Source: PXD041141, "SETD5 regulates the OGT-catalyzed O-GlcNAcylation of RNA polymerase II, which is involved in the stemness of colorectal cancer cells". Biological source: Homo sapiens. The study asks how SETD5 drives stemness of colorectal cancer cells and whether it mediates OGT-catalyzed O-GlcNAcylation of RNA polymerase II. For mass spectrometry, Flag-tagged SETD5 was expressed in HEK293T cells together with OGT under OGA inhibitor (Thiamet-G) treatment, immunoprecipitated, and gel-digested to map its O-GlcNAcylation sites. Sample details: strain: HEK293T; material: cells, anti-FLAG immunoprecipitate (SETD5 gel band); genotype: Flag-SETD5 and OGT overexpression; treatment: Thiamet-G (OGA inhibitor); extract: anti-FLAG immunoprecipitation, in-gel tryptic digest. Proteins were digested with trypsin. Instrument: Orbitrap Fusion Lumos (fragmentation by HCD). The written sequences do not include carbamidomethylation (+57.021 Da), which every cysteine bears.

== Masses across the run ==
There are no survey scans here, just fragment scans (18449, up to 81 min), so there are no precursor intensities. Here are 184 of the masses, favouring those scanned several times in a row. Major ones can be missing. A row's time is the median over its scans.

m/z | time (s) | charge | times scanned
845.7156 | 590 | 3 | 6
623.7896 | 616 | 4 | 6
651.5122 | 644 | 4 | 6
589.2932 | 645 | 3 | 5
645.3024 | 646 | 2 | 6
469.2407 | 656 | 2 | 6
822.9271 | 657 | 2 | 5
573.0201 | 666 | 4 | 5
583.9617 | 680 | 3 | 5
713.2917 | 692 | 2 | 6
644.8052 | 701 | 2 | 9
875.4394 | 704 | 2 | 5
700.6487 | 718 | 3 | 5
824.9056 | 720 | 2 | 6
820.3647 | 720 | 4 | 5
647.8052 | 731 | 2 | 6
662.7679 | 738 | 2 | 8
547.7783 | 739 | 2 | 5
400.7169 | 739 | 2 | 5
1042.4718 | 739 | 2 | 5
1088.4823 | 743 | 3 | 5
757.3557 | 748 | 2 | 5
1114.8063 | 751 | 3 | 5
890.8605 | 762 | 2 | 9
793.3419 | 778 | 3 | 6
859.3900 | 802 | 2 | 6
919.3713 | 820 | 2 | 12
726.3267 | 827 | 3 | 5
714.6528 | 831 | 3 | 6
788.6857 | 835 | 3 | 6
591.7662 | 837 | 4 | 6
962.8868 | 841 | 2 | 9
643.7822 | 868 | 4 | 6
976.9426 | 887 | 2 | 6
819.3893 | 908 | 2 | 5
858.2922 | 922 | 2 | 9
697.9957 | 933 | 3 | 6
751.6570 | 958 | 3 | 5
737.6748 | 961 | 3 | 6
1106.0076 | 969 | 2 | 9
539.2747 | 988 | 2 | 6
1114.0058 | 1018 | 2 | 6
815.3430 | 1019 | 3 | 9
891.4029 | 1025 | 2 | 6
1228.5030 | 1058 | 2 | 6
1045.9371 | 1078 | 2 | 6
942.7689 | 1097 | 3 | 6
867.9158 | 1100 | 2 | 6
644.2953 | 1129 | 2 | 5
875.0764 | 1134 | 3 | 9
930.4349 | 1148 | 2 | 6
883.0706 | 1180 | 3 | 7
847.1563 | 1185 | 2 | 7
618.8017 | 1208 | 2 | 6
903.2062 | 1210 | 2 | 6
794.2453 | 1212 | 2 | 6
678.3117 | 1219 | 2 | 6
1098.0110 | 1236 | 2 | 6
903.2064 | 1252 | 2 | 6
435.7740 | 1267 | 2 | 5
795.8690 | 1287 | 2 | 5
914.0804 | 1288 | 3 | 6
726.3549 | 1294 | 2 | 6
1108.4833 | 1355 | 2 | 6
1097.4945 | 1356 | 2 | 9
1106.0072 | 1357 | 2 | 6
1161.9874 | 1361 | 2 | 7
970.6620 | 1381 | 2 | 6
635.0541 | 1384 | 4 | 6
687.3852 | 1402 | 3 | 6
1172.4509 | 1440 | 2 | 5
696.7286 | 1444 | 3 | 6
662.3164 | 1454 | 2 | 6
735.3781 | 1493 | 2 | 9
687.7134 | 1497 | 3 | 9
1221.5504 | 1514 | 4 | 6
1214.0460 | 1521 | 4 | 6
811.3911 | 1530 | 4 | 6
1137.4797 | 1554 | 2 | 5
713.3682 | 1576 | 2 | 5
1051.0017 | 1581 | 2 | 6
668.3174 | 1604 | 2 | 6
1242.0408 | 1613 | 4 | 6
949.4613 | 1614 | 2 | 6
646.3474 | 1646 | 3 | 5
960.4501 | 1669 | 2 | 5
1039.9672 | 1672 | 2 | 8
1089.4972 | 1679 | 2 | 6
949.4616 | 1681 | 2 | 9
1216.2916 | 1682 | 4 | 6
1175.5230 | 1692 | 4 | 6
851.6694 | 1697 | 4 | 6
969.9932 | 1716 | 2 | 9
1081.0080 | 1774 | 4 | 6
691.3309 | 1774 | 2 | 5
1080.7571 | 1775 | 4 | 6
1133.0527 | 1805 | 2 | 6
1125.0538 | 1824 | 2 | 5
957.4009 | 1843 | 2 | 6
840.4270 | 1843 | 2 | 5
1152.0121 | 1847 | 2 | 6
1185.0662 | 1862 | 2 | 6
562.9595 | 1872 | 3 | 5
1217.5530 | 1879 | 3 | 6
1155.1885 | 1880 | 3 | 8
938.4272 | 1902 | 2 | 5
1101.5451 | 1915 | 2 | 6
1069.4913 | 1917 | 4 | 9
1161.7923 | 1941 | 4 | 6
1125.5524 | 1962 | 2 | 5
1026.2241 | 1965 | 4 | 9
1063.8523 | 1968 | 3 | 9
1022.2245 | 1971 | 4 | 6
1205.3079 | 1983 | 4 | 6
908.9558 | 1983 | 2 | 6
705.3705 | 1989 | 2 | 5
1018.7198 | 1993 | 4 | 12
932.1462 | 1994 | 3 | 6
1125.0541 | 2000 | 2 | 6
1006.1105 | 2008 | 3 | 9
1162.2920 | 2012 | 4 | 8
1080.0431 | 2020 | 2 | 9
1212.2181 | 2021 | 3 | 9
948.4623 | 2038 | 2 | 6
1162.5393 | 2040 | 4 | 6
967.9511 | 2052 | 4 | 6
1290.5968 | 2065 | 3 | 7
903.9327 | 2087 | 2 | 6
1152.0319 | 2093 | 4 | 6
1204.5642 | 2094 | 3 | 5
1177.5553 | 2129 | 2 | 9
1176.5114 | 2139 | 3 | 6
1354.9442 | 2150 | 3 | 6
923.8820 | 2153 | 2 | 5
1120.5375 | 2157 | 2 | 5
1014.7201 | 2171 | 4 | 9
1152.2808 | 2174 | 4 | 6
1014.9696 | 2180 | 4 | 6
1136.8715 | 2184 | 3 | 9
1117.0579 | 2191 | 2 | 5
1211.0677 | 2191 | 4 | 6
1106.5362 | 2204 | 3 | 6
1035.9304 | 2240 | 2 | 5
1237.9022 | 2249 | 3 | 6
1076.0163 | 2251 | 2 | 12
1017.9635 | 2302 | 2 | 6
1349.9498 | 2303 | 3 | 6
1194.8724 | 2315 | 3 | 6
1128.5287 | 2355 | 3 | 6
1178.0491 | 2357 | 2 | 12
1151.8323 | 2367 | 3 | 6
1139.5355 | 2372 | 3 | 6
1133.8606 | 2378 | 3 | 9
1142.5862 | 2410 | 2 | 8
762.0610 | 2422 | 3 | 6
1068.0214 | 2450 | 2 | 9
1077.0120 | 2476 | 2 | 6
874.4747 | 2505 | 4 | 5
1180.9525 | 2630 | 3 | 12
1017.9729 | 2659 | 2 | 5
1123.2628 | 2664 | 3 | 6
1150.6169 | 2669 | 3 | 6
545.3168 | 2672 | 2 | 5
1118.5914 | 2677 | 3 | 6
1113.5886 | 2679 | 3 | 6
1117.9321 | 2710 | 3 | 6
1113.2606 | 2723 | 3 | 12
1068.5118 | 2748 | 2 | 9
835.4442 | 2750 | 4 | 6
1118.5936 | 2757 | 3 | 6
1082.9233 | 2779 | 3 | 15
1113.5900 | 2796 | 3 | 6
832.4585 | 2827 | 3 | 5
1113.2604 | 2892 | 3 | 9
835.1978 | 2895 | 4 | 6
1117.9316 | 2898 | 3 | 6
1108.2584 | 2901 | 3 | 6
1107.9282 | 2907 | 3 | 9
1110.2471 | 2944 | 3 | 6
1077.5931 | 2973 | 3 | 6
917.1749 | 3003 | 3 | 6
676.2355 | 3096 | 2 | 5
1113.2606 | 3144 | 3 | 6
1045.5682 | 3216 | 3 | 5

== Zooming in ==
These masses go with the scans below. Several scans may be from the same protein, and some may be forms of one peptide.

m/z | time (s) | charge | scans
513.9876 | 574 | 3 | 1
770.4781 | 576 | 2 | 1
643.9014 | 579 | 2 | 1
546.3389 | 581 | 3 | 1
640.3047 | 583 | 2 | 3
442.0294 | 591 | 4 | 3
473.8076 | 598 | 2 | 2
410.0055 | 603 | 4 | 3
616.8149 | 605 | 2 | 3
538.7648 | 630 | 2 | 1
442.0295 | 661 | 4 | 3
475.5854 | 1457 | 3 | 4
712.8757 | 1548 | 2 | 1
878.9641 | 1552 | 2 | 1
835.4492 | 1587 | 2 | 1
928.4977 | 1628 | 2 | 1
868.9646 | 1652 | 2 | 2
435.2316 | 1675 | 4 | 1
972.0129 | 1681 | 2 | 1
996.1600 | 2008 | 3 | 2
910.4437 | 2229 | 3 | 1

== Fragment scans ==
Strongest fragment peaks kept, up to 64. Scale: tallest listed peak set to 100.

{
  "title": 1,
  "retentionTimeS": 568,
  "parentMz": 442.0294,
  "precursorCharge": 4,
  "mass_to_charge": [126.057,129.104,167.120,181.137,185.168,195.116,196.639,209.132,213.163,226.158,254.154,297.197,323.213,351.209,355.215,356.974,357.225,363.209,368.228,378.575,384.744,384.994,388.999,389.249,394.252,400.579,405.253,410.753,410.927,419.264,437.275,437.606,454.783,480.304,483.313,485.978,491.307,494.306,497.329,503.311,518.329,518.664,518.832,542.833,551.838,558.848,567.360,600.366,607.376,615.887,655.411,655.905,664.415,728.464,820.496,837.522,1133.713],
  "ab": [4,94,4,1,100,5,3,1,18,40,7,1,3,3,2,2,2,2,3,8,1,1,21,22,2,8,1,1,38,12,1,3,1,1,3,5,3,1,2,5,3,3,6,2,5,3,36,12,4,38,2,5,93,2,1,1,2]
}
Best candidate: LVPKPPPAKPSRPRPK 99%
From: Histone-lysine N-methyltransferase SETD5 (SETD5, Q9C0A6)
Assigned peaks: y4 = 497.329, y7 = 837.522, y7++ = 419.264, y8++ = 483.313, y9++ = 518.832, y10 = 1133.713, y10++ = 567.360, y10+++ = 378.575, y11++ = 615.887, y11+++ = 410.927, y12++ = 664.415, y13++ = 728.464, y13+++ = 485.978, y14+++ = 518.329, y14++++ = 388.999, b2 = 213.163, y1-H2O = 129.104, y2-H2O = 226.158, y4-NH3 = 480.304, y7-NH3 = 820.496, y7-NH3++ = 410.753, y10-NH3++ = 558.848, y11-NH3++ = 607.376, y12-H2O++ = 655.411, y12-NH3++ = 655.905, a2 = 185.168, int(PP-CO) = 167.120, int(PP) = 195.116, int(PAK) = 297.197, int(PKP) = 323.213, int(PPPA) = 363.209, int(PPAK) = 394.252, int(PPPAK) = 491.307, y14++++ M+1 = 389.249, y14+++ M+1 = 518.664

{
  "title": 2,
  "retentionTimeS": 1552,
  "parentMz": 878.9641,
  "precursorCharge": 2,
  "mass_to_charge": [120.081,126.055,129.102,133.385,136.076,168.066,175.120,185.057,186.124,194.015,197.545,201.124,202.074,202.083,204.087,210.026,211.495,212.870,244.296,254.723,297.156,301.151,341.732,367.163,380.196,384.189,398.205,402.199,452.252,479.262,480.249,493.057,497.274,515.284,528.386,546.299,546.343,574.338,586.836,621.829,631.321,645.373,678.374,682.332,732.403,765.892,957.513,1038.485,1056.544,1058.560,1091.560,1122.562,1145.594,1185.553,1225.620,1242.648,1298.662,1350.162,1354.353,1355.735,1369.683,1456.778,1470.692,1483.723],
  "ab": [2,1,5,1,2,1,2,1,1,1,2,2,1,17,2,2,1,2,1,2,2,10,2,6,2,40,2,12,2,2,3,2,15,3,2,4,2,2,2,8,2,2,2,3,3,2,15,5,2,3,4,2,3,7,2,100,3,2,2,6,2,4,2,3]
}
Best candidate: SNVTIPSTPQSVGVNTR 99%
From: Histone-lysine N-methyltransferase SETD5 (SETD5, Q9C0A6)
Assigned peaks: y1 = 175.120, y5 = 546.299, y6 = 645.373, y7 = 732.403, y9 = 957.513, y9++ = 479.262, y10 = 1058.560, y11 = 1145.594, y12 = 1242.648, y12++ = 621.829, y13 = 1355.735, y13++ = 678.374, y14 = 1456.778, b2 = 202.083, b3 = 301.151, b4 = 402.199, b5 = 515.284, y12-NH3 = 1225.620, b2-NH3 = 185.057, b4-H2O = 384.189, b5-H2O = 497.274, int(VT) = 201.124

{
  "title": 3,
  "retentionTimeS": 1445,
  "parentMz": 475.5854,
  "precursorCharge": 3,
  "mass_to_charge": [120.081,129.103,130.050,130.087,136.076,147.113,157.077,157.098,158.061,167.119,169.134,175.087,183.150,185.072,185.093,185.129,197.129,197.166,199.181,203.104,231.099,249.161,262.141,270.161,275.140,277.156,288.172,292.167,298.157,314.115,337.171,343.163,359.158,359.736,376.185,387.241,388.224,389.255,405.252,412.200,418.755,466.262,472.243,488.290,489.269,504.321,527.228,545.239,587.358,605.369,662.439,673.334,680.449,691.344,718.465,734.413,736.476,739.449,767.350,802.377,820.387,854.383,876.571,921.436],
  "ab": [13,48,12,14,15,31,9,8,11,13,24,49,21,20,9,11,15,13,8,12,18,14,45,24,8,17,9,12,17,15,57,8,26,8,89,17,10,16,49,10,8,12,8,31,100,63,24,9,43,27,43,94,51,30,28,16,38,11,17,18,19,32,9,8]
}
Best candidate: KYLVTEW[+15.9949]LNDK 90%
From: Histone-lysine N-methyltransferase SETD5 (SETD5, Q9C0A6)
Assigned peaks: y1 = 147.113, y2 = 262.141, y3 = 376.185, y4 = 489.269, y5 = 691.344, y6 = 820.387, y7 = 921.436, b2 = 292.167, b3 = 405.252, b4 = 504.321, b5 = 605.369, b6 = 734.413, y1-H2O = 129.103, y1-NH3 = 130.087, y3-NH3 = 359.158, y4-NH3 = 472.243, y5-H2O = 673.334, y5-H2O++ = 337.171, y6-H2O = 802.377, b2-NH3 = 275.140, b3-H2O = 387.241, b3-NH3 = 388.224, b5-H2O = 587.358, int(TE-CO) = 203.104, int(TE) = 231.099, int(YL-CO) = 249.161, int(YL) = 277.156, int(LND) = 343.163, int(W[+15.9949]LND) = 545.239, imm(Y) = 136.076

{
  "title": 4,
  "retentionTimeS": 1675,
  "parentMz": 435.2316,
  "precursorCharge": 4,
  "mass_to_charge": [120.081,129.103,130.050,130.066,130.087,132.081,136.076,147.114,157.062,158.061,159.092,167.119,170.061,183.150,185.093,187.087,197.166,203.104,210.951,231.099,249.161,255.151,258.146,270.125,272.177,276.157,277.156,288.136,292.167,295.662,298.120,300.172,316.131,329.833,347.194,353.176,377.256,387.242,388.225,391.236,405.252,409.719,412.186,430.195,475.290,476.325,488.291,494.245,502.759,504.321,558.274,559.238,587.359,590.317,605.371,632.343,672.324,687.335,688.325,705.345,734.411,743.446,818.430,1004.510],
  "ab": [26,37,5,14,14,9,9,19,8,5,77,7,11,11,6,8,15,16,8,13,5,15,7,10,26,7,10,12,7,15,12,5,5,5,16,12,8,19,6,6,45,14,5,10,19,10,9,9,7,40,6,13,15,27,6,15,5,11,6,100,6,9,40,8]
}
Relative to scan 3, the neutral mass is about 313.16 Da heavier. The peaks in common include that scan's b2, b3, b4, b5, b6 and y1. Moved by the same mass: that scan's y5 to 1004.510 (y8 here).
Best candidate: KYLVTEWLN[+0.9840]DKAEK 99%
From: Histone-lysine N-methyltransferase SETD5 (SETD5, Q9C0A6)
Assigned peaks: y1 = 147.114, y2 = 276.157, y3 = 347.194, y4 = 475.290, y5 = 590.317, y5++ = 295.662, y6 = 705.345, y6++ = 353.176, y7 = 818.430, y7++ = 409.719, y8 = 1004.510, y8++ = 502.759, b2 = 292.167, b3 = 405.252, b4 = 504.321, b5 = 605.371, b6 = 734.411, y1-H2O = 129.103, y1-NH3 = 130.087, y2-H2O = 258.146, y6-H2O = 687.335, y6-NH3 = 688.325, y8-NH3++ = 494.245, y9-H2O++ = 558.274, b3-H2O = 387.242, b3-NH3 = 388.225, b5-H2O = 587.359, a3 = 377.256, a4 = 476.325, int(TE-CO) = 203.104, int(TE) = 231.099, int(YL-CO) = 249.161, int(WL-CO) = 272.177, int(YL) = 277.156, int(EW-CO) = 288.136, int(EW-H2O) = 298.120, int(WL) = 300.172, int(EW) = 316.131, int(N[+0.9840]DKA) = 430.195, imm(Y) = 136.076, imm(W) = 159.092

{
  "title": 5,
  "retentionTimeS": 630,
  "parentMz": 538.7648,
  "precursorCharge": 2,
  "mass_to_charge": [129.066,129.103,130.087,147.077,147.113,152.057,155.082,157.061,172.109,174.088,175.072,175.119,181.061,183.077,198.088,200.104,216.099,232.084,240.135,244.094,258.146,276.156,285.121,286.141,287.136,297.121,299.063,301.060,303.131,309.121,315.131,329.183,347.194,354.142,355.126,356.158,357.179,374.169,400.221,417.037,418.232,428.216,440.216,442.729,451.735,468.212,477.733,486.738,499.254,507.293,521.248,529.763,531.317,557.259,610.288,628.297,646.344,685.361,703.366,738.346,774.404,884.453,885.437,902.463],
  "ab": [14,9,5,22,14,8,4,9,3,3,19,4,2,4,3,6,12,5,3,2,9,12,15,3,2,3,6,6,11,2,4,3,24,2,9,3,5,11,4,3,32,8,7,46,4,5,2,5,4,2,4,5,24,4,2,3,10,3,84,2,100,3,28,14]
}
Best candidate: SSQAGDIAAEK 99%
From: Histone-lysine N-methyltransferase SETD5 (SETD5, Q9C0A6)
Assigned peaks: y1 = 147.113, y2 = 276.156, y3 = 347.194, y4 = 418.232, y5 = 531.317, y6 = 646.344, y7 = 703.366, y8 = 774.404, y9 = 902.463, y9++ = 451.735, b2 = 175.072, b3 = 303.131, b4 = 374.169, y1-H2O = 129.103, y1-NH3 = 130.087, y2-H2O = 258.146, y3-H2O = 329.183, y4-H2O = 400.221, y7-H2O = 685.361, y9-H2O = 884.453, y9-NH3 = 885.437, y9-H2O++ = 442.729, y10-NH3++ = 486.738, b2-H2O = 157.061, b3-H2O = 285.121, b4-H2O = 356.158, a2 = 147.077, precursor-H2O++ = 529.763, int(AG) = 129.066, int(QA-CO) = 172.109, int(SQ-H2O) = 198.088, int(QA) = 200.104, int(SQ) = 216.099, int(AGD) = 244.094, int(GDI) = 286.141, int(SQA) = 287.136, int(AGDI) = 357.179

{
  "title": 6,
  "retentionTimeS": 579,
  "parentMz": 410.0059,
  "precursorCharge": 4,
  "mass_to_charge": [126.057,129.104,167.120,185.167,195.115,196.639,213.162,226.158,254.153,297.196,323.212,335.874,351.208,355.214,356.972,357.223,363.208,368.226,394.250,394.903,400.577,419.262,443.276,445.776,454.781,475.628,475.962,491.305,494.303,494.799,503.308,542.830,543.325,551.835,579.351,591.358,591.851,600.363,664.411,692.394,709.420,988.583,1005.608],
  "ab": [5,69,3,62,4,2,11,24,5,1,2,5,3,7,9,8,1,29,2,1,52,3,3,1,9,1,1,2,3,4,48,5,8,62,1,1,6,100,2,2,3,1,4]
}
Against scan 1, this peptide measures about 128.09 Da lighter. Shared peaks include that scan's b2. Shifted by that mass, divided by the ion's charge: that scan's y7 to 709.420 (y6 here), y7++ to 355.214 (y6++ here), y8++ to 419.262 (y7++ here), y9++ to 454.781 (y8++ here), y10 to 1005.608 (y9 here).
Best candidate: LVPKPPPAKPSRPRP 99%
From: Histone-lysine N-methyltransferase SETD5 (SETD5, Q9C0A6)
Assigned peaks: y6 = 709.420, y6++ = 355.214, y7++ = 419.262, y8++ = 454.781, y9 = 1005.608, y9++ = 503.308, y9+++ = 335.874, y10++ = 551.835, y10+++ = 368.226, y11++ = 600.363, y11+++ = 400.577, y12++ = 664.411, y12+++ = 443.276, y13+++ = 475.628, y13++++ = 356.972, b2 = 213.162, y6-NH3 = 692.394, y8-H2O++ = 445.776, y9-NH3 = 988.583, y9-H2O++ = 494.303, y9-NH3++ = 494.799, y10-H2O++ = 542.830, y10-NH3++ = 543.325, y11-H2O++ = 591.358, y11-NH3++ = 591.851, a2 = 185.167, int(PP-CO) = 167.120, int(PP) = 195.115, int(PK) = 226.158, int(PAK) = 297.196, int(PKP) = 323.212, int(PPPA) = 363.208, int(PPAK) = 394.250, int(PPPAK) = 491.305, y13++++ M+1 = 357.223, y13+++ M+1 = 475.962

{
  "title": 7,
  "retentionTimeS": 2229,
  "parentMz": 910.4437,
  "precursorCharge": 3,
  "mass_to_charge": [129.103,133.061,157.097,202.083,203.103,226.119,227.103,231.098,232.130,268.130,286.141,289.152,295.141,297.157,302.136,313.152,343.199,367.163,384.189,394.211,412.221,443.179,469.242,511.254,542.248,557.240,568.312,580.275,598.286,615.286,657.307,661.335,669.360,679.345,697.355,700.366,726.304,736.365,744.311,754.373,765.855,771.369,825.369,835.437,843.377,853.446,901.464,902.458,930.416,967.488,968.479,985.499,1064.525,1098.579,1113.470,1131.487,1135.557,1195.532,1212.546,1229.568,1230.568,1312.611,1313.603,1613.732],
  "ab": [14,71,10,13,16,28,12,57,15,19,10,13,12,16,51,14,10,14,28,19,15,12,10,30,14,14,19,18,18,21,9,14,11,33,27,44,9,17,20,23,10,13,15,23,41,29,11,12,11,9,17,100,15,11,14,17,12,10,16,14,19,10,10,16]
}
Best candidate: TEAPESEVSNSVSNVTIPSTPQSVGVN 99%
From: Histone-lysine N-methyltransferase SETD5 (SETD5, Q9C0A6)
Assigned peaks: y1 = 133.061, y2 = 232.130, y3 = 289.152, y7 = 700.366, y10 = 985.499, y11 = 1098.579, b2 = 231.098, b3 = 302.136, b7 = 744.311, b8 = 843.377, b9 = 930.416, b11 = 1131.487, b12 = 1230.568, y10-H2O = 967.488, y10-NH3 = 968.479, b7-H2O = 726.304, b8-H2O = 825.369, b11-H2O = 1113.470, b12-H2O = 1212.546, b16-H2O = 1613.732, a2 = 203.103, int(VG-CO) = 129.103, int(VG) = 157.097, int(SN) = 202.083, int(PQ) = 226.119, int(PE) = 227.103, int(PST-H2O) = 268.130, int(PST) = 286.141, int(PQS-H2O) = 295.141, int(PQS) = 313.152, int(SVGV) = 343.199, int(PQSV) = 412.221, int(PESE) = 443.179, int(PQSVG) = 469.242, int(PSTPQ) = 511.254, int(PESEV) = 542.248, int(PQSVGV) = 568.312, int(PSTPQS) = 598.286

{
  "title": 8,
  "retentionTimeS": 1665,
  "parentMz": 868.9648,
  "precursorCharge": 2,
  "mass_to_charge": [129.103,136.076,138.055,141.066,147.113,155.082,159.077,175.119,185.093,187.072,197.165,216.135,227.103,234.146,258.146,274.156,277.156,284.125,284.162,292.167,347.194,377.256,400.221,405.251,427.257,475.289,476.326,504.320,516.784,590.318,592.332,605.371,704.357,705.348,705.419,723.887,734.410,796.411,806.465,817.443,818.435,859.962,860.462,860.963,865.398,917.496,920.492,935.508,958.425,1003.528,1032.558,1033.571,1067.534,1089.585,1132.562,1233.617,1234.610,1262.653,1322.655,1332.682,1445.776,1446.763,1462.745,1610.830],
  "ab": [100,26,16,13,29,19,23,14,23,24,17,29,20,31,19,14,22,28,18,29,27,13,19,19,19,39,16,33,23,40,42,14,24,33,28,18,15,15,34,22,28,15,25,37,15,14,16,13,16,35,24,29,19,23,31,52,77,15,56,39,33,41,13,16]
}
Against scan 4, the neutral mass is about 0.98 Da lighter. Recurring here: that scan's b3, b4, b5, b6, y1, y3, y4 and y5. Shifted by that mass: scan 4's y6 to 704.357, y7 to 817.443, y8 to 1003.528.
Best candidate: KYLVTEWLNDKAEK 99%
From: Histone-lysine N-methyltransferase SETD5 (SETD5, Q9C0A6)
Assigned peaks: y1 = 147.113, y3 = 347.194, y4 = 475.289, y5 = 590.318, y6 = 704.357, y7 = 817.443, y8 = 1003.528, y9 = 1132.562, y10 = 1233.617, y11 = 1332.682, y12 = 1445.776, b2 = 292.167, b3 = 405.251, b4 = 504.320, b5 = 605.371, b6 = 734.410, b7 = 920.492, b8 = 1033.571, b10 = 1262.653, y1-H2O = 129.103, y2-H2O = 258.146, y7-H2O++ = 400.221, y13-NH3++ = 796.411, b2-H2O = 274.156, a3 = 377.256, a4 = 476.326, precursor-H2O++ = 859.962, precursor-NH3++ = 860.462, int(YL) = 277.156, imm(Y) = 136.076, precursor-NH3++ M+1 = 860.963, y10 M+1 = 1234.610

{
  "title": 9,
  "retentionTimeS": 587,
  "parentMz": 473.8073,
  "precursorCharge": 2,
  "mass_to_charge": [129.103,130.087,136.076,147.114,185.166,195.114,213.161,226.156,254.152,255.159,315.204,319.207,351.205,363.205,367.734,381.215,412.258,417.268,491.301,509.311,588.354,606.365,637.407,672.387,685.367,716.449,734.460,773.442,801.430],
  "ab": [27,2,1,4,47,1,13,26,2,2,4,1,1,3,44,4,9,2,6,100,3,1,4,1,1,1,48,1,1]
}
Against scan 6, this peptide measures about 690.39 Da lighter. Recurring here: that scan's b2. Moved by the same mass, divided by the ion's charge: scan 6's y9 to 315.204 (y3 here), y11++ to 255.159 (y5++ here), y12++ to 319.207 (y6++ here).
Best candidate: LVPKPPPAK 99%
From: Histone-lysine N-methyltransferase SETD5 (SETD5, Q9C0A6)
Assigned peaks: y1 = 147.114, y3 = 315.204, y4 = 412.258, y5 = 509.311, y5++ = 255.159, y6 = 637.407, y6++ = 319.207, y7 = 734.460, y7++ = 367.734, y8++ = 417.268, b2 = 213.161, y1-H2O = 129.103, y1-NH3 = 130.087, a2 = 185.166, int(PP) = 195.114, int(PK) = 226.156, int(PPPA) = 363.205, int(PKPPPA) = 588.354

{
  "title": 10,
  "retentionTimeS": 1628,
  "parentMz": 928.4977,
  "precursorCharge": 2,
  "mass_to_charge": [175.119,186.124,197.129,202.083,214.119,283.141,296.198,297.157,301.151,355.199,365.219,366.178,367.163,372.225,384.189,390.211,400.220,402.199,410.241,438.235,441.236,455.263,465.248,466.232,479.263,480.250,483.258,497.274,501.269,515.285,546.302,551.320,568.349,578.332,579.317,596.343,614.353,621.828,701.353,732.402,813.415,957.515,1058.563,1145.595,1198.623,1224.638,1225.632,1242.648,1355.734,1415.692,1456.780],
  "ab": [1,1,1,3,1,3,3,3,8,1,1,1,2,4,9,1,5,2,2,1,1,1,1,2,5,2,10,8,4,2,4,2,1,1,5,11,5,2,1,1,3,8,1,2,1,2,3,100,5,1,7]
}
Compared with scan 2, this peptide measures about 99.07 Da heavier. Recurring here: scan 2's y9, y9++, y10, y11, y12, y12++, y13 and y14. Moved by the same mass: that scan's b2 to 301.151 (b3 here), b3 to 400.220 (b4 here), b4 to 501.269 (b5 here), b5 to 614.353 (b6 here).
Best candidate: VSNVTIPSTPQSVGVNTR 99%
From: Histone-lysine N-methyltransferase SETD5 (SETD5, Q9C0A6)
Assigned peaks: y1 = 175.119, y3 = 390.211, y5 = 546.302, y7 = 732.402, y9 = 957.515, y9++ = 479.263, y10 = 1058.563, y11 = 1145.595, y12 = 1242.648, y12++ = 621.828, y13 = 1355.734, y14 = 1456.780, b3 = 301.151, b4 = 400.220, b5 = 501.269, b6 = 614.353, y12-H2O = 1224.638, y12-NH3 = 1225.632, b3-H2O = 283.141, b5-H2O = 483.258, b6-H2O = 596.343, a4 = 372.225, int(NV-CO) = 186.124, int(SN) = 202.083, int(NV) = 214.119, int(SNVT) = 402.199

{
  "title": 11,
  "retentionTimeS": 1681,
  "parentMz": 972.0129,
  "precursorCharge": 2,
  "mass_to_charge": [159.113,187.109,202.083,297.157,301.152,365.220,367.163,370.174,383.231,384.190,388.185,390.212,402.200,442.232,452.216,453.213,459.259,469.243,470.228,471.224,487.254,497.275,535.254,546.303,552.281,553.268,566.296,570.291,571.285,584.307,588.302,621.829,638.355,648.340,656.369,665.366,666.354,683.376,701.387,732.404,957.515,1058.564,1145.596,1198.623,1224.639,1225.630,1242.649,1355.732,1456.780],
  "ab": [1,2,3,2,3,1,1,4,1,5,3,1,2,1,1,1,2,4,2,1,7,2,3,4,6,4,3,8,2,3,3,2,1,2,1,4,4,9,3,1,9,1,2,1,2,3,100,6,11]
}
Against scan 10, this peptide measures about 87.03 Da heavier. The peaks in common include scan 10's y7, y9, y10, y11, y12, y12++, y13 and y14. Moved by the same mass: scan 10's b3 to 388.185 (b4 here), b4 to 487.254 (b5 here), b5 to 588.302 (b6 here), b6 to 701.387 (b7 here).
Best candidate: SVSNVTIPSTPQSVGVNTR 99%
From: Histone-lysine N-methyltransferase SETD5 (SETD5, Q9C0A6)
Assigned peaks: y3 = 390.212, y5 = 546.303, y7 = 732.404, y9 = 957.515, y10 = 1058.564, y11 = 1145.596, y12 = 1242.649, y12++ = 621.829, y13 = 1355.732, y14 = 1456.780, b2 = 187.109, b4 = 388.185, b5 = 487.254, b6 = 588.302, b7 = 701.387, y12-H2O = 1224.639, y12-NH3 = 1225.630, b4-H2O = 370.174, b5-H2O = 469.243, b5-NH3 = 470.228, b6-H2O = 570.291, b7-H2O = 683.376, a2 = 159.113, a5 = 459.259, int(SN) = 202.083, int(VSN) = 301.152, int(SNVT) = 402.200

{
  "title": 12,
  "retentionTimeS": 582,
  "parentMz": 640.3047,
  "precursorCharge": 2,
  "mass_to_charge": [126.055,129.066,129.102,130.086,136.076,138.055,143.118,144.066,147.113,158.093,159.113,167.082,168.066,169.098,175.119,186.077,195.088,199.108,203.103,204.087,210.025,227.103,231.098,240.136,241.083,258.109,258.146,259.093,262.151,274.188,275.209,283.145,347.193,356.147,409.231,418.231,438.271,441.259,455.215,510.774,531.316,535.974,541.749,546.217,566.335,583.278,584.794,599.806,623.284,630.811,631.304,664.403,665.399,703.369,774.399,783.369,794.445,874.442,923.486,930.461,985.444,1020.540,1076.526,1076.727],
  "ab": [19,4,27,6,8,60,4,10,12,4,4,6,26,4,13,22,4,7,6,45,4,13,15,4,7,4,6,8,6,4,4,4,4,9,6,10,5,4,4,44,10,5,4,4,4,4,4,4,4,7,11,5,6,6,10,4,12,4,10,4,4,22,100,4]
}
Best candidate: SSQAGDIAAEK + O-linked sugar of composition HexNAc1 (+203.079 Da) (site open) 90%
From: Histone-lysine N-methyltransferase SETD5 (SETD5, Q9C0A6)
Assigned peaks: y1 = 147.113, y3 = 347.193, y4 = 418.231, y5 = 531.316, y7 = 703.369, y8 = 774.399, b6 = 546.217, y1-H2O = 129.102, y1-NH3 = 130.086, y2-H2O = 258.146, b9-H2O = 783.369, oxonium HexNAc fragment = 138.055, oxonium HexNAc fragment = 144.066, oxonium HexNAc-2H2O = 168.066, oxonium HexNAc-H2O = 186.077, oxonium HexNAc = 204.087, Y0 = 1076.526, int(AG) = 129.066

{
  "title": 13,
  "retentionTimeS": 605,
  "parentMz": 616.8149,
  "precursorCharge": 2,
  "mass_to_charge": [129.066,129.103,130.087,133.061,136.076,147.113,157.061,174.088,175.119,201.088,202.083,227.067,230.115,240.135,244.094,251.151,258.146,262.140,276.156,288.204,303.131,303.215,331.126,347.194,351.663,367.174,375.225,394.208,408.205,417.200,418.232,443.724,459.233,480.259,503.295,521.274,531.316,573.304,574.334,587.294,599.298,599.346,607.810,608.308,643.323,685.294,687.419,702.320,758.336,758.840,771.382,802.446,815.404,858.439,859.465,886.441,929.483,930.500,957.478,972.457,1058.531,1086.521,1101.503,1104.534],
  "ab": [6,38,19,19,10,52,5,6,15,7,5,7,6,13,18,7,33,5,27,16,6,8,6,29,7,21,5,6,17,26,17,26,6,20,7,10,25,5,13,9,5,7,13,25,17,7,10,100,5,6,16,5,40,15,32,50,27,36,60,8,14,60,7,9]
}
Against scan 5, this peptide measures about 156.10 Da heavier. The peaks in common include scan 5's y1, y2, y3, y4 and y5. Moved by the same mass: that scan's b3 to 459.233 (b4 here).
Best candidate: RSSQAGDIAAEK 99%
From: Histone-lysine N-methyltransferase SETD5 (SETD5, Q9C0A6)
Assigned peaks: y1 = 147.113, y2 = 276.156, y3 = 347.194, y4 = 418.232, y5 = 531.316, b4 = 459.233, b6 = 587.294, b7 = 702.320, b7++ = 351.663, b8 = 815.404, b8++ = 408.205, b9 = 886.441, b9++ = 443.724, b10 = 957.478, b11 = 1086.521, y1-H2O = 129.103, y1-NH3 = 130.087, y2-H2O = 258.146, b7-NH3 = 685.294, a10 = 929.483, a11 = 1058.531, precursor-H2O++ = 607.810, precursor-NH3++ = 608.308, int(AG) = 129.066, int(AE) = 201.088, int(AGD) = 244.094, int(SSQ) = 303.131

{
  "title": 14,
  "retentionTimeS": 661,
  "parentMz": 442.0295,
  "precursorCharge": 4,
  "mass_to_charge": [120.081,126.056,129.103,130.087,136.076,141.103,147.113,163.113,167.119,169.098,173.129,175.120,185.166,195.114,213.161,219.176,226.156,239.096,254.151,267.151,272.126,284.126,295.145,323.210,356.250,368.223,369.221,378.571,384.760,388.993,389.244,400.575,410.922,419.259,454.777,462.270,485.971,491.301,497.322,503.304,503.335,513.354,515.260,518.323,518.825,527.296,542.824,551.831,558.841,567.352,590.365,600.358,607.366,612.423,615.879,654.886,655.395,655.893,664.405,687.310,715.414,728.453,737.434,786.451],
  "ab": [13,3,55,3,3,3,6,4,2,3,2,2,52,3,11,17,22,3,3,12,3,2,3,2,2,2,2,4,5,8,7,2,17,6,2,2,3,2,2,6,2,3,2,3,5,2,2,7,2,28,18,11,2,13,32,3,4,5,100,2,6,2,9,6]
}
The same precursor as scan 1, but 2 min later. The peaks in common include scan 1's y10+++, y11++, y11+++, y12++, y13++, y13+++, y14+++ and y14++++.
Best candidate: LVPKPPPAKPSRPRPK 99%
From: Histone-lysine N-methyltransferase SETD5 (SETD5, Q9C0A6)
Assigned peaks: y1 = 147.113, y4 = 497.322, y7++ = 419.259, y9++ = 518.825, y10++ = 567.352, y10+++ = 378.571, y11++ = 615.879, y11+++ = 410.922, y12++ = 664.405, y13++ = 728.453, y13+++ = 485.971, y14+++ = 518.323, y14++++ = 388.993, b2 = 213.161, y1-H2O = 129.103, y1-NH3 = 130.087, y2-H2O = 226.156, y10-NH3++ = 558.841, y11-NH3++ = 607.366, y12-H2O++ = 655.395, y12-NH3++ = 655.893, a2 = 185.166, int(PA-CO) = 141.103, int(PP-CO) = 167.119, int(PA) = 169.098, int(PP) = 195.114, int(PKP) = 323.210, int(PPPAK) = 491.301, y14++++ M+1 = 389.244

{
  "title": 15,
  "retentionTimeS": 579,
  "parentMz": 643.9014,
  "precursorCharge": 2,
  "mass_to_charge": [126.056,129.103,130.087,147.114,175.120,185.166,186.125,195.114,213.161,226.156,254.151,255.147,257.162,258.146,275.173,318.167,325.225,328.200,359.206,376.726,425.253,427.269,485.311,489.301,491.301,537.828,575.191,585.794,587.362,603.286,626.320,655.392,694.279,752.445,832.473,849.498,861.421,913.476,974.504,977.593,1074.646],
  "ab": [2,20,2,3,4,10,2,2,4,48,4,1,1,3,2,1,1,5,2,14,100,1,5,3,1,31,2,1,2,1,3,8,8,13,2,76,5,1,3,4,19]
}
Against scan 9, this peptide measures about 340.19 Da heavier. Recurring here: that scan's b2. Moved by the same mass, divided by the ion's charge: scan 9's y3 to 655.392 (y6 here), y4 to 752.445 (y7 here), y5 to 849.498 (y8 here), y5++ to 425.253 (y8++ here), y6 to 977.593 (y9 here).
Best candidate: LVPKPPPAKPSR 99%
From: Histone-lysine N-methyltransferase SETD5 (SETD5, Q9C0A6)
Assigned peaks: y1 = 175.120, y3 = 359.206, y6 = 655.392, y6++ = 328.200, y7 = 752.445, y7++ = 376.726, y8 = 849.498, y8++ = 425.253, y9 = 977.593, y9++ = 489.301, y10 = 1074.646, y10++ = 537.828, y11++ = 587.362, b2 = 213.161, y8-NH3 = 832.473, a2 = 185.166, int(PP) = 195.114, int(PK) = 226.156, int(VPK) = 325.225, int(PPPAK) = 491.301

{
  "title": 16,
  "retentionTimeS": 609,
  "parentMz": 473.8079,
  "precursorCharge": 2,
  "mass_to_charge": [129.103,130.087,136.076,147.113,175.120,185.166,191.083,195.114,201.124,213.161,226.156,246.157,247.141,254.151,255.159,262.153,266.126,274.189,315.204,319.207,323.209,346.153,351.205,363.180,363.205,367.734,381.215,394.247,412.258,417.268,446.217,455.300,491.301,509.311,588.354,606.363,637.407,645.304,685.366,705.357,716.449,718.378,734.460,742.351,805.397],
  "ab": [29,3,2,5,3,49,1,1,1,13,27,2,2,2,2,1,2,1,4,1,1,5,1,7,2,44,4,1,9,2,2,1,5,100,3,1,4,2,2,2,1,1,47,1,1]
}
Same precursor as scan 9 and at about the same time. Shared peaks include scan 9's y4, y5, y5++, y6, y6++, y7, y7++ and y8++.
Best candidate: LVPKPPPAK 99%
From: Histone-lysine N-methyltransferase SETD5 (SETD5, Q9C0A6)
Assigned peaks: y1 = 147.113, y3 = 315.204, y4 = 412.258, y5 = 509.311, y5++ = 255.159, y6 = 637.407, y6++ = 319.207, y7 = 734.460, y7++ = 367.734, y8++ = 417.268, b2 = 213.161, y1-H2O = 129.103, y1-NH3 = 130.087, y2-NH3 = 201.124, y4-H2O = 394.247, a2 = 185.166, int(PP) = 195.114, int(PK) = 226.156, int(PKP) = 323.209, int(PPPA) = 363.205, int(PKPPPA) = 588.354

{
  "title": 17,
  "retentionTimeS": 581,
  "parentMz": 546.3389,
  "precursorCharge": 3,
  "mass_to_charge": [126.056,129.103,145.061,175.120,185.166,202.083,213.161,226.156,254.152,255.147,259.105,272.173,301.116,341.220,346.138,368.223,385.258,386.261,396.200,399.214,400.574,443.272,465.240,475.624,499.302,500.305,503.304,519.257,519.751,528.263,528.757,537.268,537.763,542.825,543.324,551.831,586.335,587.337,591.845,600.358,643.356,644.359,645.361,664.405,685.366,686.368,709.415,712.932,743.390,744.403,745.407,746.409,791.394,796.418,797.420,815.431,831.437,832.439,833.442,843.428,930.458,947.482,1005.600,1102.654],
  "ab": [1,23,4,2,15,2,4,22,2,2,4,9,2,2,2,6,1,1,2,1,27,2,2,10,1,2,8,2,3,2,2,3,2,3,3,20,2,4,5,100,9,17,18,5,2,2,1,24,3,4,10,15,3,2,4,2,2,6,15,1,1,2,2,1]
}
Same neutral mass as scan 6, at another charge and at about the same time. The peaks in common include that scan's y6, y9, y9++, y10++, y11++, y12++, y12+++ and y13+++.
Best candidate: LVPKPPPAKPSRPRP 99%
From: Histone-lysine N-methyltransferase SETD5 (SETD5, Q9C0A6)
Assigned peaks: y2 = 272.173, y6 = 709.415, y9 = 1005.600, y9++ = 503.304, y10 = 1102.654, y10++ = 551.831, y11++ = 600.358, y12++ = 664.405, y12+++ = 443.272, y13++ = 712.932, y13+++ = 475.624, b2 = 213.161, y2-NH3 = 255.147, y10-H2O++ = 542.825, y11-NH3++ = 591.845, a2 = 185.166, int(PK) = 226.156, y10-H2O++ M+1 = 543.324

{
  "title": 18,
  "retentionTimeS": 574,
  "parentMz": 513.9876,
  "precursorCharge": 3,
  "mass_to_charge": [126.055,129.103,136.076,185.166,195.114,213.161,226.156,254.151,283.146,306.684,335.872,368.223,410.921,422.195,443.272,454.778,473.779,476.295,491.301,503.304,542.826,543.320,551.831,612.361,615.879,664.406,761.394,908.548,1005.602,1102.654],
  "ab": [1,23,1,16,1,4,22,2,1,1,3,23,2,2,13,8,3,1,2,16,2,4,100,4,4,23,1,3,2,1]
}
Relative to scan 6, the neutral mass is about 97.05 Da lighter. Shared peaks include scan 6's b2. Shifted by that mass, divided by the ion's charge: scan 6's y6 to 612.361 (y5 here), y6++ to 306.684 (y5++ here), y9 to 908.548 (y8 here), y9++ to 454.778 (y8++ here), y10++ to 503.304 (y9++ here).
Best candidate: LVPKPPPAKPSRPR 90%
From: Histone-lysine N-methyltransferase SETD5 (SETD5, Q9C0A6)
Assigned peaks: y5 = 612.361, y5++ = 306.684, y8 = 908.548, y8++ = 454.778, y9 = 1005.602, y9++ = 503.304, y10 = 1102.654, y10++ = 551.831, y11++ = 615.879, y11+++ = 410.921, y12++ = 664.406, y12+++ = 443.272, y13+++ = 476.295, b2 = 213.161, y10-H2O++ = 542.826, y10-NH3++ = 543.320, a2 = 185.166, int(PP) = 195.114, int(PK) = 226.156, int(PPPAK) = 491.301

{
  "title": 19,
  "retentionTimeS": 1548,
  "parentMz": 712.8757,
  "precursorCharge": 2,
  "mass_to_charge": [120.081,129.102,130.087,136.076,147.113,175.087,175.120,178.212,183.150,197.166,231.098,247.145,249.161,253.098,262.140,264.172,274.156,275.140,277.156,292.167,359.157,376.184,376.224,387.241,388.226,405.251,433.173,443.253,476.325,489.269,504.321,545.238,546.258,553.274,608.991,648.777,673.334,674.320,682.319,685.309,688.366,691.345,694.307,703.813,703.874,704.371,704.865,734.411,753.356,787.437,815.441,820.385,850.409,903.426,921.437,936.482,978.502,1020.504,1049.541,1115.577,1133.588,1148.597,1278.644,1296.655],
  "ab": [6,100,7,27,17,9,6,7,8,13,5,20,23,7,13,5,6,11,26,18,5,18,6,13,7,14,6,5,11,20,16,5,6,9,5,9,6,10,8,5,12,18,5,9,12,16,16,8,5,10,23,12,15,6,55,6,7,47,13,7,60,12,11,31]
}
The same neutral mass as scan 3, at another charge, but 2 min later. Recurring here: scan 3's b6, y1, y2, y3, y4, y5, y6 and y7.
Best candidate: KYLVTEW[+15.9949]LNDK 90%
From: Histone-lysine N-methyltransferase SETD5 (SETD5, Q9C0A6)
Assigned peaks: y1 = 147.113, y2 = 262.140, y3 = 376.184, y4 = 489.269, y5 = 691.345, y6 = 820.385, y7 = 921.437, y8 = 1020.504, y9 = 1133.588, y10 = 1296.655, b2 = 292.167, b3 = 405.251, b4 = 504.321, b6 = 734.411, b7 = 936.482, b10 = 1278.644, y1-H2O = 129.102, y1-NH3 = 130.087, y3-NH3 = 359.157, y5-H2O = 673.334, y5-NH3 = 674.320, y7-H2O = 903.426, y9-H2O = 1115.577, b2-H2O = 274.156, b2-NH3 = 275.140, b3-H2O = 387.241, b3-NH3 = 388.226, a2 = 264.172, a4 = 476.325, precursor-H2O++ = 703.874, precursor-NH3++ = 704.371, int(TE) = 231.098, int(YL-CO) = 249.161, int(YL) = 277.156, int(YLV) = 376.224, int(TEW[+15.9949]) = 433.173, int(LVTE) = 443.253, int(W[+15.9949]LND) = 545.238, int(TEW[+15.9949]L) = 546.258, imm(Y) = 136.076

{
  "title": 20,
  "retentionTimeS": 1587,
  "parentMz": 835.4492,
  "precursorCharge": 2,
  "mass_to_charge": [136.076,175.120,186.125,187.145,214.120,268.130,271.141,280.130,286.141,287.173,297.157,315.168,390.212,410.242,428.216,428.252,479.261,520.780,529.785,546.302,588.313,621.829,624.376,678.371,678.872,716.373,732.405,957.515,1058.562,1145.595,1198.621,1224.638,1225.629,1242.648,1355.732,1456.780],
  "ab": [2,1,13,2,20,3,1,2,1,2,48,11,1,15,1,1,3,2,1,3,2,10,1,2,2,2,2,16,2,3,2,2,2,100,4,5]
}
Relative to scan 2, the neutral mass is about 87.03 Da lighter. Shared peaks include that scan's y9++, y10, y11, y12, y12++, y13, y13++ and y14. Shifted by that mass: scan 2's b3 to 214.120 (b2 here), b4 to 315.168 (b3 here), b5 to 428.252 (b4 here).
Best candidate: NVTIPSTPQSVGVNTR 99%
From: Histone-lysine N-methyltransferase SETD5 (SETD5, Q9C0A6)
Assigned peaks: y1 = 175.120, y3 = 390.212, y5 = 546.302, y7 = 732.405, y9 = 957.515, y9++ = 479.261, y10 = 1058.562, y10++ = 529.785, y11 = 1145.595, y12 = 1242.648, y12++ = 621.829, y13 = 1355.732, y13++ = 678.371, y14 = 1456.780, b2 = 214.120, b3 = 315.168, b4 = 428.252, y10-H2O++ = 520.780, y12-H2O = 1224.638, y12-NH3 = 1225.629, b3-H2O = 297.157, b4-H2O = 410.242, a2 = 186.125, a3 = 287.173, int(PST-H2O) = 268.130, int(GVN) = 271.141, int(PST) = 286.141, y13++ M+1 = 678.872

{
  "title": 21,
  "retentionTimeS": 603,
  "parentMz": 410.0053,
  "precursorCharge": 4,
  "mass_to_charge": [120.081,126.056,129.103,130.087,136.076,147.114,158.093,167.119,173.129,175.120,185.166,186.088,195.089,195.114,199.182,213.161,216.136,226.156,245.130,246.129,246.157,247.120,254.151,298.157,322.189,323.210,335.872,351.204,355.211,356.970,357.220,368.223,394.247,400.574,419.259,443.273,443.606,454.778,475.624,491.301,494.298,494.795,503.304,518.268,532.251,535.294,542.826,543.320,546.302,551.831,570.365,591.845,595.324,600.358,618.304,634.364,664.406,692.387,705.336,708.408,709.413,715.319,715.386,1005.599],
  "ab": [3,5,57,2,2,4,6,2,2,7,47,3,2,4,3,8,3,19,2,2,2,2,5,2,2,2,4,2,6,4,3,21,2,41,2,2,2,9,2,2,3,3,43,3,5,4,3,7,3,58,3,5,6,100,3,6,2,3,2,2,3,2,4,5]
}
Same precursor as scan 6 and at about the same time. Shared peaks include that scan's y10++, y10+++, y11++, y11+++, y12++, y12+++, y13+++ and y13++++.
Best candidate: LVPKPPPAKPSRPRP 99%
From: Histone-lysine N-methyltransferase SETD5 (SETD5, Q9C0A6)
Assigned peaks: y6 = 709.413, y6++ = 355.211, y7++ = 419.259, y8++ = 454.778, y9 = 1005.599, y9++ = 503.304, y9+++ = 335.872, y10++ = 551.831, y10+++ = 368.223, y11++ = 600.358, y11+++ = 400.574, y12++ = 664.406, y12+++ = 443.273, y13+++ = 475.624, y13++++ = 356.970, b2 = 213.161, y6-NH3 = 692.387, y9-H2O++ = 494.298, y9-NH3++ = 494.795, y10-H2O++ = 542.826, y10-NH3++ = 543.320, y11-NH3++ = 591.845, a2 = 185.166, int(PP-CO) = 167.119, int(PP) = 195.114, int(PK) = 226.156, int(PKP) = 323.210, int(PPAK) = 394.247, int(PPPAK) = 491.301, y13++++ M+1 = 357.220, y12+++ M+1 = 443.606

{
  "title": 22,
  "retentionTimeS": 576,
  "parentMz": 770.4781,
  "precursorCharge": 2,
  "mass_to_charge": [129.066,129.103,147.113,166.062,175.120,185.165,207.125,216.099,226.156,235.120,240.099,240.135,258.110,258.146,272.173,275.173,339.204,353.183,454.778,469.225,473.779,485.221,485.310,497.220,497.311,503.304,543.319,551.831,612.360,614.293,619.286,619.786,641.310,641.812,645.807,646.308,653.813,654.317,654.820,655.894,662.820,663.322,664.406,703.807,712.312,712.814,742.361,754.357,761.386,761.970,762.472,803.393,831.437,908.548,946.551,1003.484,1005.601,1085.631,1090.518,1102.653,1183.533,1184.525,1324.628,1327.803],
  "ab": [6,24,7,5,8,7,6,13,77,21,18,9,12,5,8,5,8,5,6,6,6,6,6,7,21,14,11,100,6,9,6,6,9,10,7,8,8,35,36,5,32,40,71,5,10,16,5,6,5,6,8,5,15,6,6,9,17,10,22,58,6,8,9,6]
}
Same neutral mass as scan 18, in a different charge state and at about the same time. The peaks in common include that scan's y5, y8, y8++, y9, y9++, y10, y10++ and y12++.
Best candidate: LVPKPPPAKPSRPR 99%
From: Histone-lysine N-methyltransferase SETD5 (SETD5, Q9C0A6)
Assigned peaks: y1 = 175.120, y2 = 272.173, y5 = 612.360, y8 = 908.548, y8++ = 454.778, y9 = 1005.601, y9++ = 503.304, y10 = 1102.653, y10++ = 551.831, y12 = 1327.803, y12++ = 664.406, y10-NH3 = 1085.631, y10-NH3++ = 543.319, y12-NH3++ = 655.894, a2 = 185.165, precursor-NH3++ = 761.970, precursor-NH3++ M+1 = 762.472

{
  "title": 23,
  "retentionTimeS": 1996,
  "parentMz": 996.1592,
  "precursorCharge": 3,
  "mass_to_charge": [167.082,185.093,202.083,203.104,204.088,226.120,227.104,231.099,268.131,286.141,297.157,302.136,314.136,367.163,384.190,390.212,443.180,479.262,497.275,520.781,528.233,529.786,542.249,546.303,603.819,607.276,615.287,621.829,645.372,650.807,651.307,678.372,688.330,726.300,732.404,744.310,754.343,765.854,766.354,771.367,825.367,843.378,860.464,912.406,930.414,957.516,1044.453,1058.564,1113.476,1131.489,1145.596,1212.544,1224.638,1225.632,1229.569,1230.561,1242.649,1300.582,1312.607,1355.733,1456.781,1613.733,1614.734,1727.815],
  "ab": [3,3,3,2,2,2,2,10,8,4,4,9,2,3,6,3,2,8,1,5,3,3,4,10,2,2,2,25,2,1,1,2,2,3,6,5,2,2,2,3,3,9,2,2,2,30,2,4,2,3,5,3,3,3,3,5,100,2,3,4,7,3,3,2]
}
Against scan 7, this peptide measures about 257.15 Da heavier. The peaks in common include that scan's b2, b3, b7, b8, b9, b11 and b12. Moved by the same mass: scan 7's y1 to 390.212 (y3 here), y3 to 546.303 (y5 here), y7 to 957.516 (y9 here), y10 to 1242.649 (y12 here), y11 to 1355.733 (y13 here).
Best candidate: TEAPESEVSNSVSNVTIPSTPQSVGVNTR 99%
From: Histone-lysine N-methyltransferase SETD5 (SETD5, Q9C0A6)
Assigned peaks: y3 = 390.212, y5 = 546.303, y6 = 645.372, y7 = 732.404, y8 = 860.464, y9 = 957.516, y9++ = 479.262, y10 = 1058.564, y10++ = 529.786, y11 = 1145.596, y12 = 1242.649, y12++ = 621.829, y13 = 1355.733, y13++ = 678.372, y14 = 1456.781, b2 = 231.099, b3 = 302.136, b5 = 528.233, b7 = 744.310, b8 = 843.378, b9 = 930.414, b10 = 1044.453, b11 = 1131.489, b12 = 1230.561, y10-H2O++ = 520.781, y12-H2O = 1224.638, y12-NH3 = 1225.632, b7-H2O = 726.300, b8-H2O = 825.367, b9-H2O = 912.406, b11-H2O = 1113.476, b12-H2O = 1212.544, b16-H2O = 1613.733, b16-NH3 = 1614.734, b17-NH3 = 1727.815, a2 = 203.104, int(PS-H2O) = 167.082, int(PS) = 185.093, int(SN) = 202.083, int(PQ) = 226.120, int(PE) = 227.104, int(PST-H2O) = 268.131, int(PST) = 286.141, int(PES) = 314.136, int(PESE) = 443.180, int(PESEV) = 542.249

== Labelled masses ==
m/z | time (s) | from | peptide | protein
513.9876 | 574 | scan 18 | LVPKPPPAKPSRPR | SETD5
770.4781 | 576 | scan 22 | LVPKPPPAKPSRPR | SETD5
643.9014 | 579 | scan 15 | LVPKPPPAKPSR | SETD5
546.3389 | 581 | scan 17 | LVPKPPPAKPSRPRP | SETD5
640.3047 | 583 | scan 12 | SSQAGDIAAEK plus O-linked sugar of composition HexNAc1 (+203.079 Da), site not determined | SETD5
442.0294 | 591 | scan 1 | LVPKPPPAKPSRPRPK | SETD5
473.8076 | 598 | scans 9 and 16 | LVPKPPPAK | SETD5
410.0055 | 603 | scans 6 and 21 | LVPKPPPAKPSRPRP | SETD5
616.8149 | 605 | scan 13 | RSSQAGDIAAEK | SETD5
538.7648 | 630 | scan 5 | SSQAGDIAAEK | SETD5
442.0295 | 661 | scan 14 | LVPKPPPAKPSRPRPK | SETD5
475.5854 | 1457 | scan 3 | KYLVTEW[+15.9949]LNDK | SETD5
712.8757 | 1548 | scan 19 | KYLVTEW[+15.9949]LNDK | SETD5
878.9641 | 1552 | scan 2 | SNVTIPSTPQSVGVNTR | SETD5
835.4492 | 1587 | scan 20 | NVTIPSTPQSVGVNTR | SETD5
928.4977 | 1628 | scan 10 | VSNVTIPSTPQSVGVNTR | SETD5
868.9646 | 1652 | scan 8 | KYLVTEWLNDKAEK | SETD5
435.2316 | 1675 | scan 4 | KYLVTEWLN[+0.9840]DKAEK | SETD5
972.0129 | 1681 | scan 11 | SVSNVTIPSTPQSVGVNTR | SETD5
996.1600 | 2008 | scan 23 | TEAPESEVSNSVSNVTIPSTPQSVGVNTR | SETD5
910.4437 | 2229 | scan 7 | TEAPESEVSNSVSNVTIPSTPQSVGVN | SETD5

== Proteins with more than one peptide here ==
- Scans 1, 2, 3, 4, 5, 6, 7, 8, 9, 10, 11, 12, 13, 14, 15, 16, 17, 18, 19, 20, 21, 22 and 23: 15 peptides of Histone-lysine N-methyltransferase SETD5 (SETD5, Q9C0A6). These scans cover residues 560-616 and 701-714 of its 1442 residues.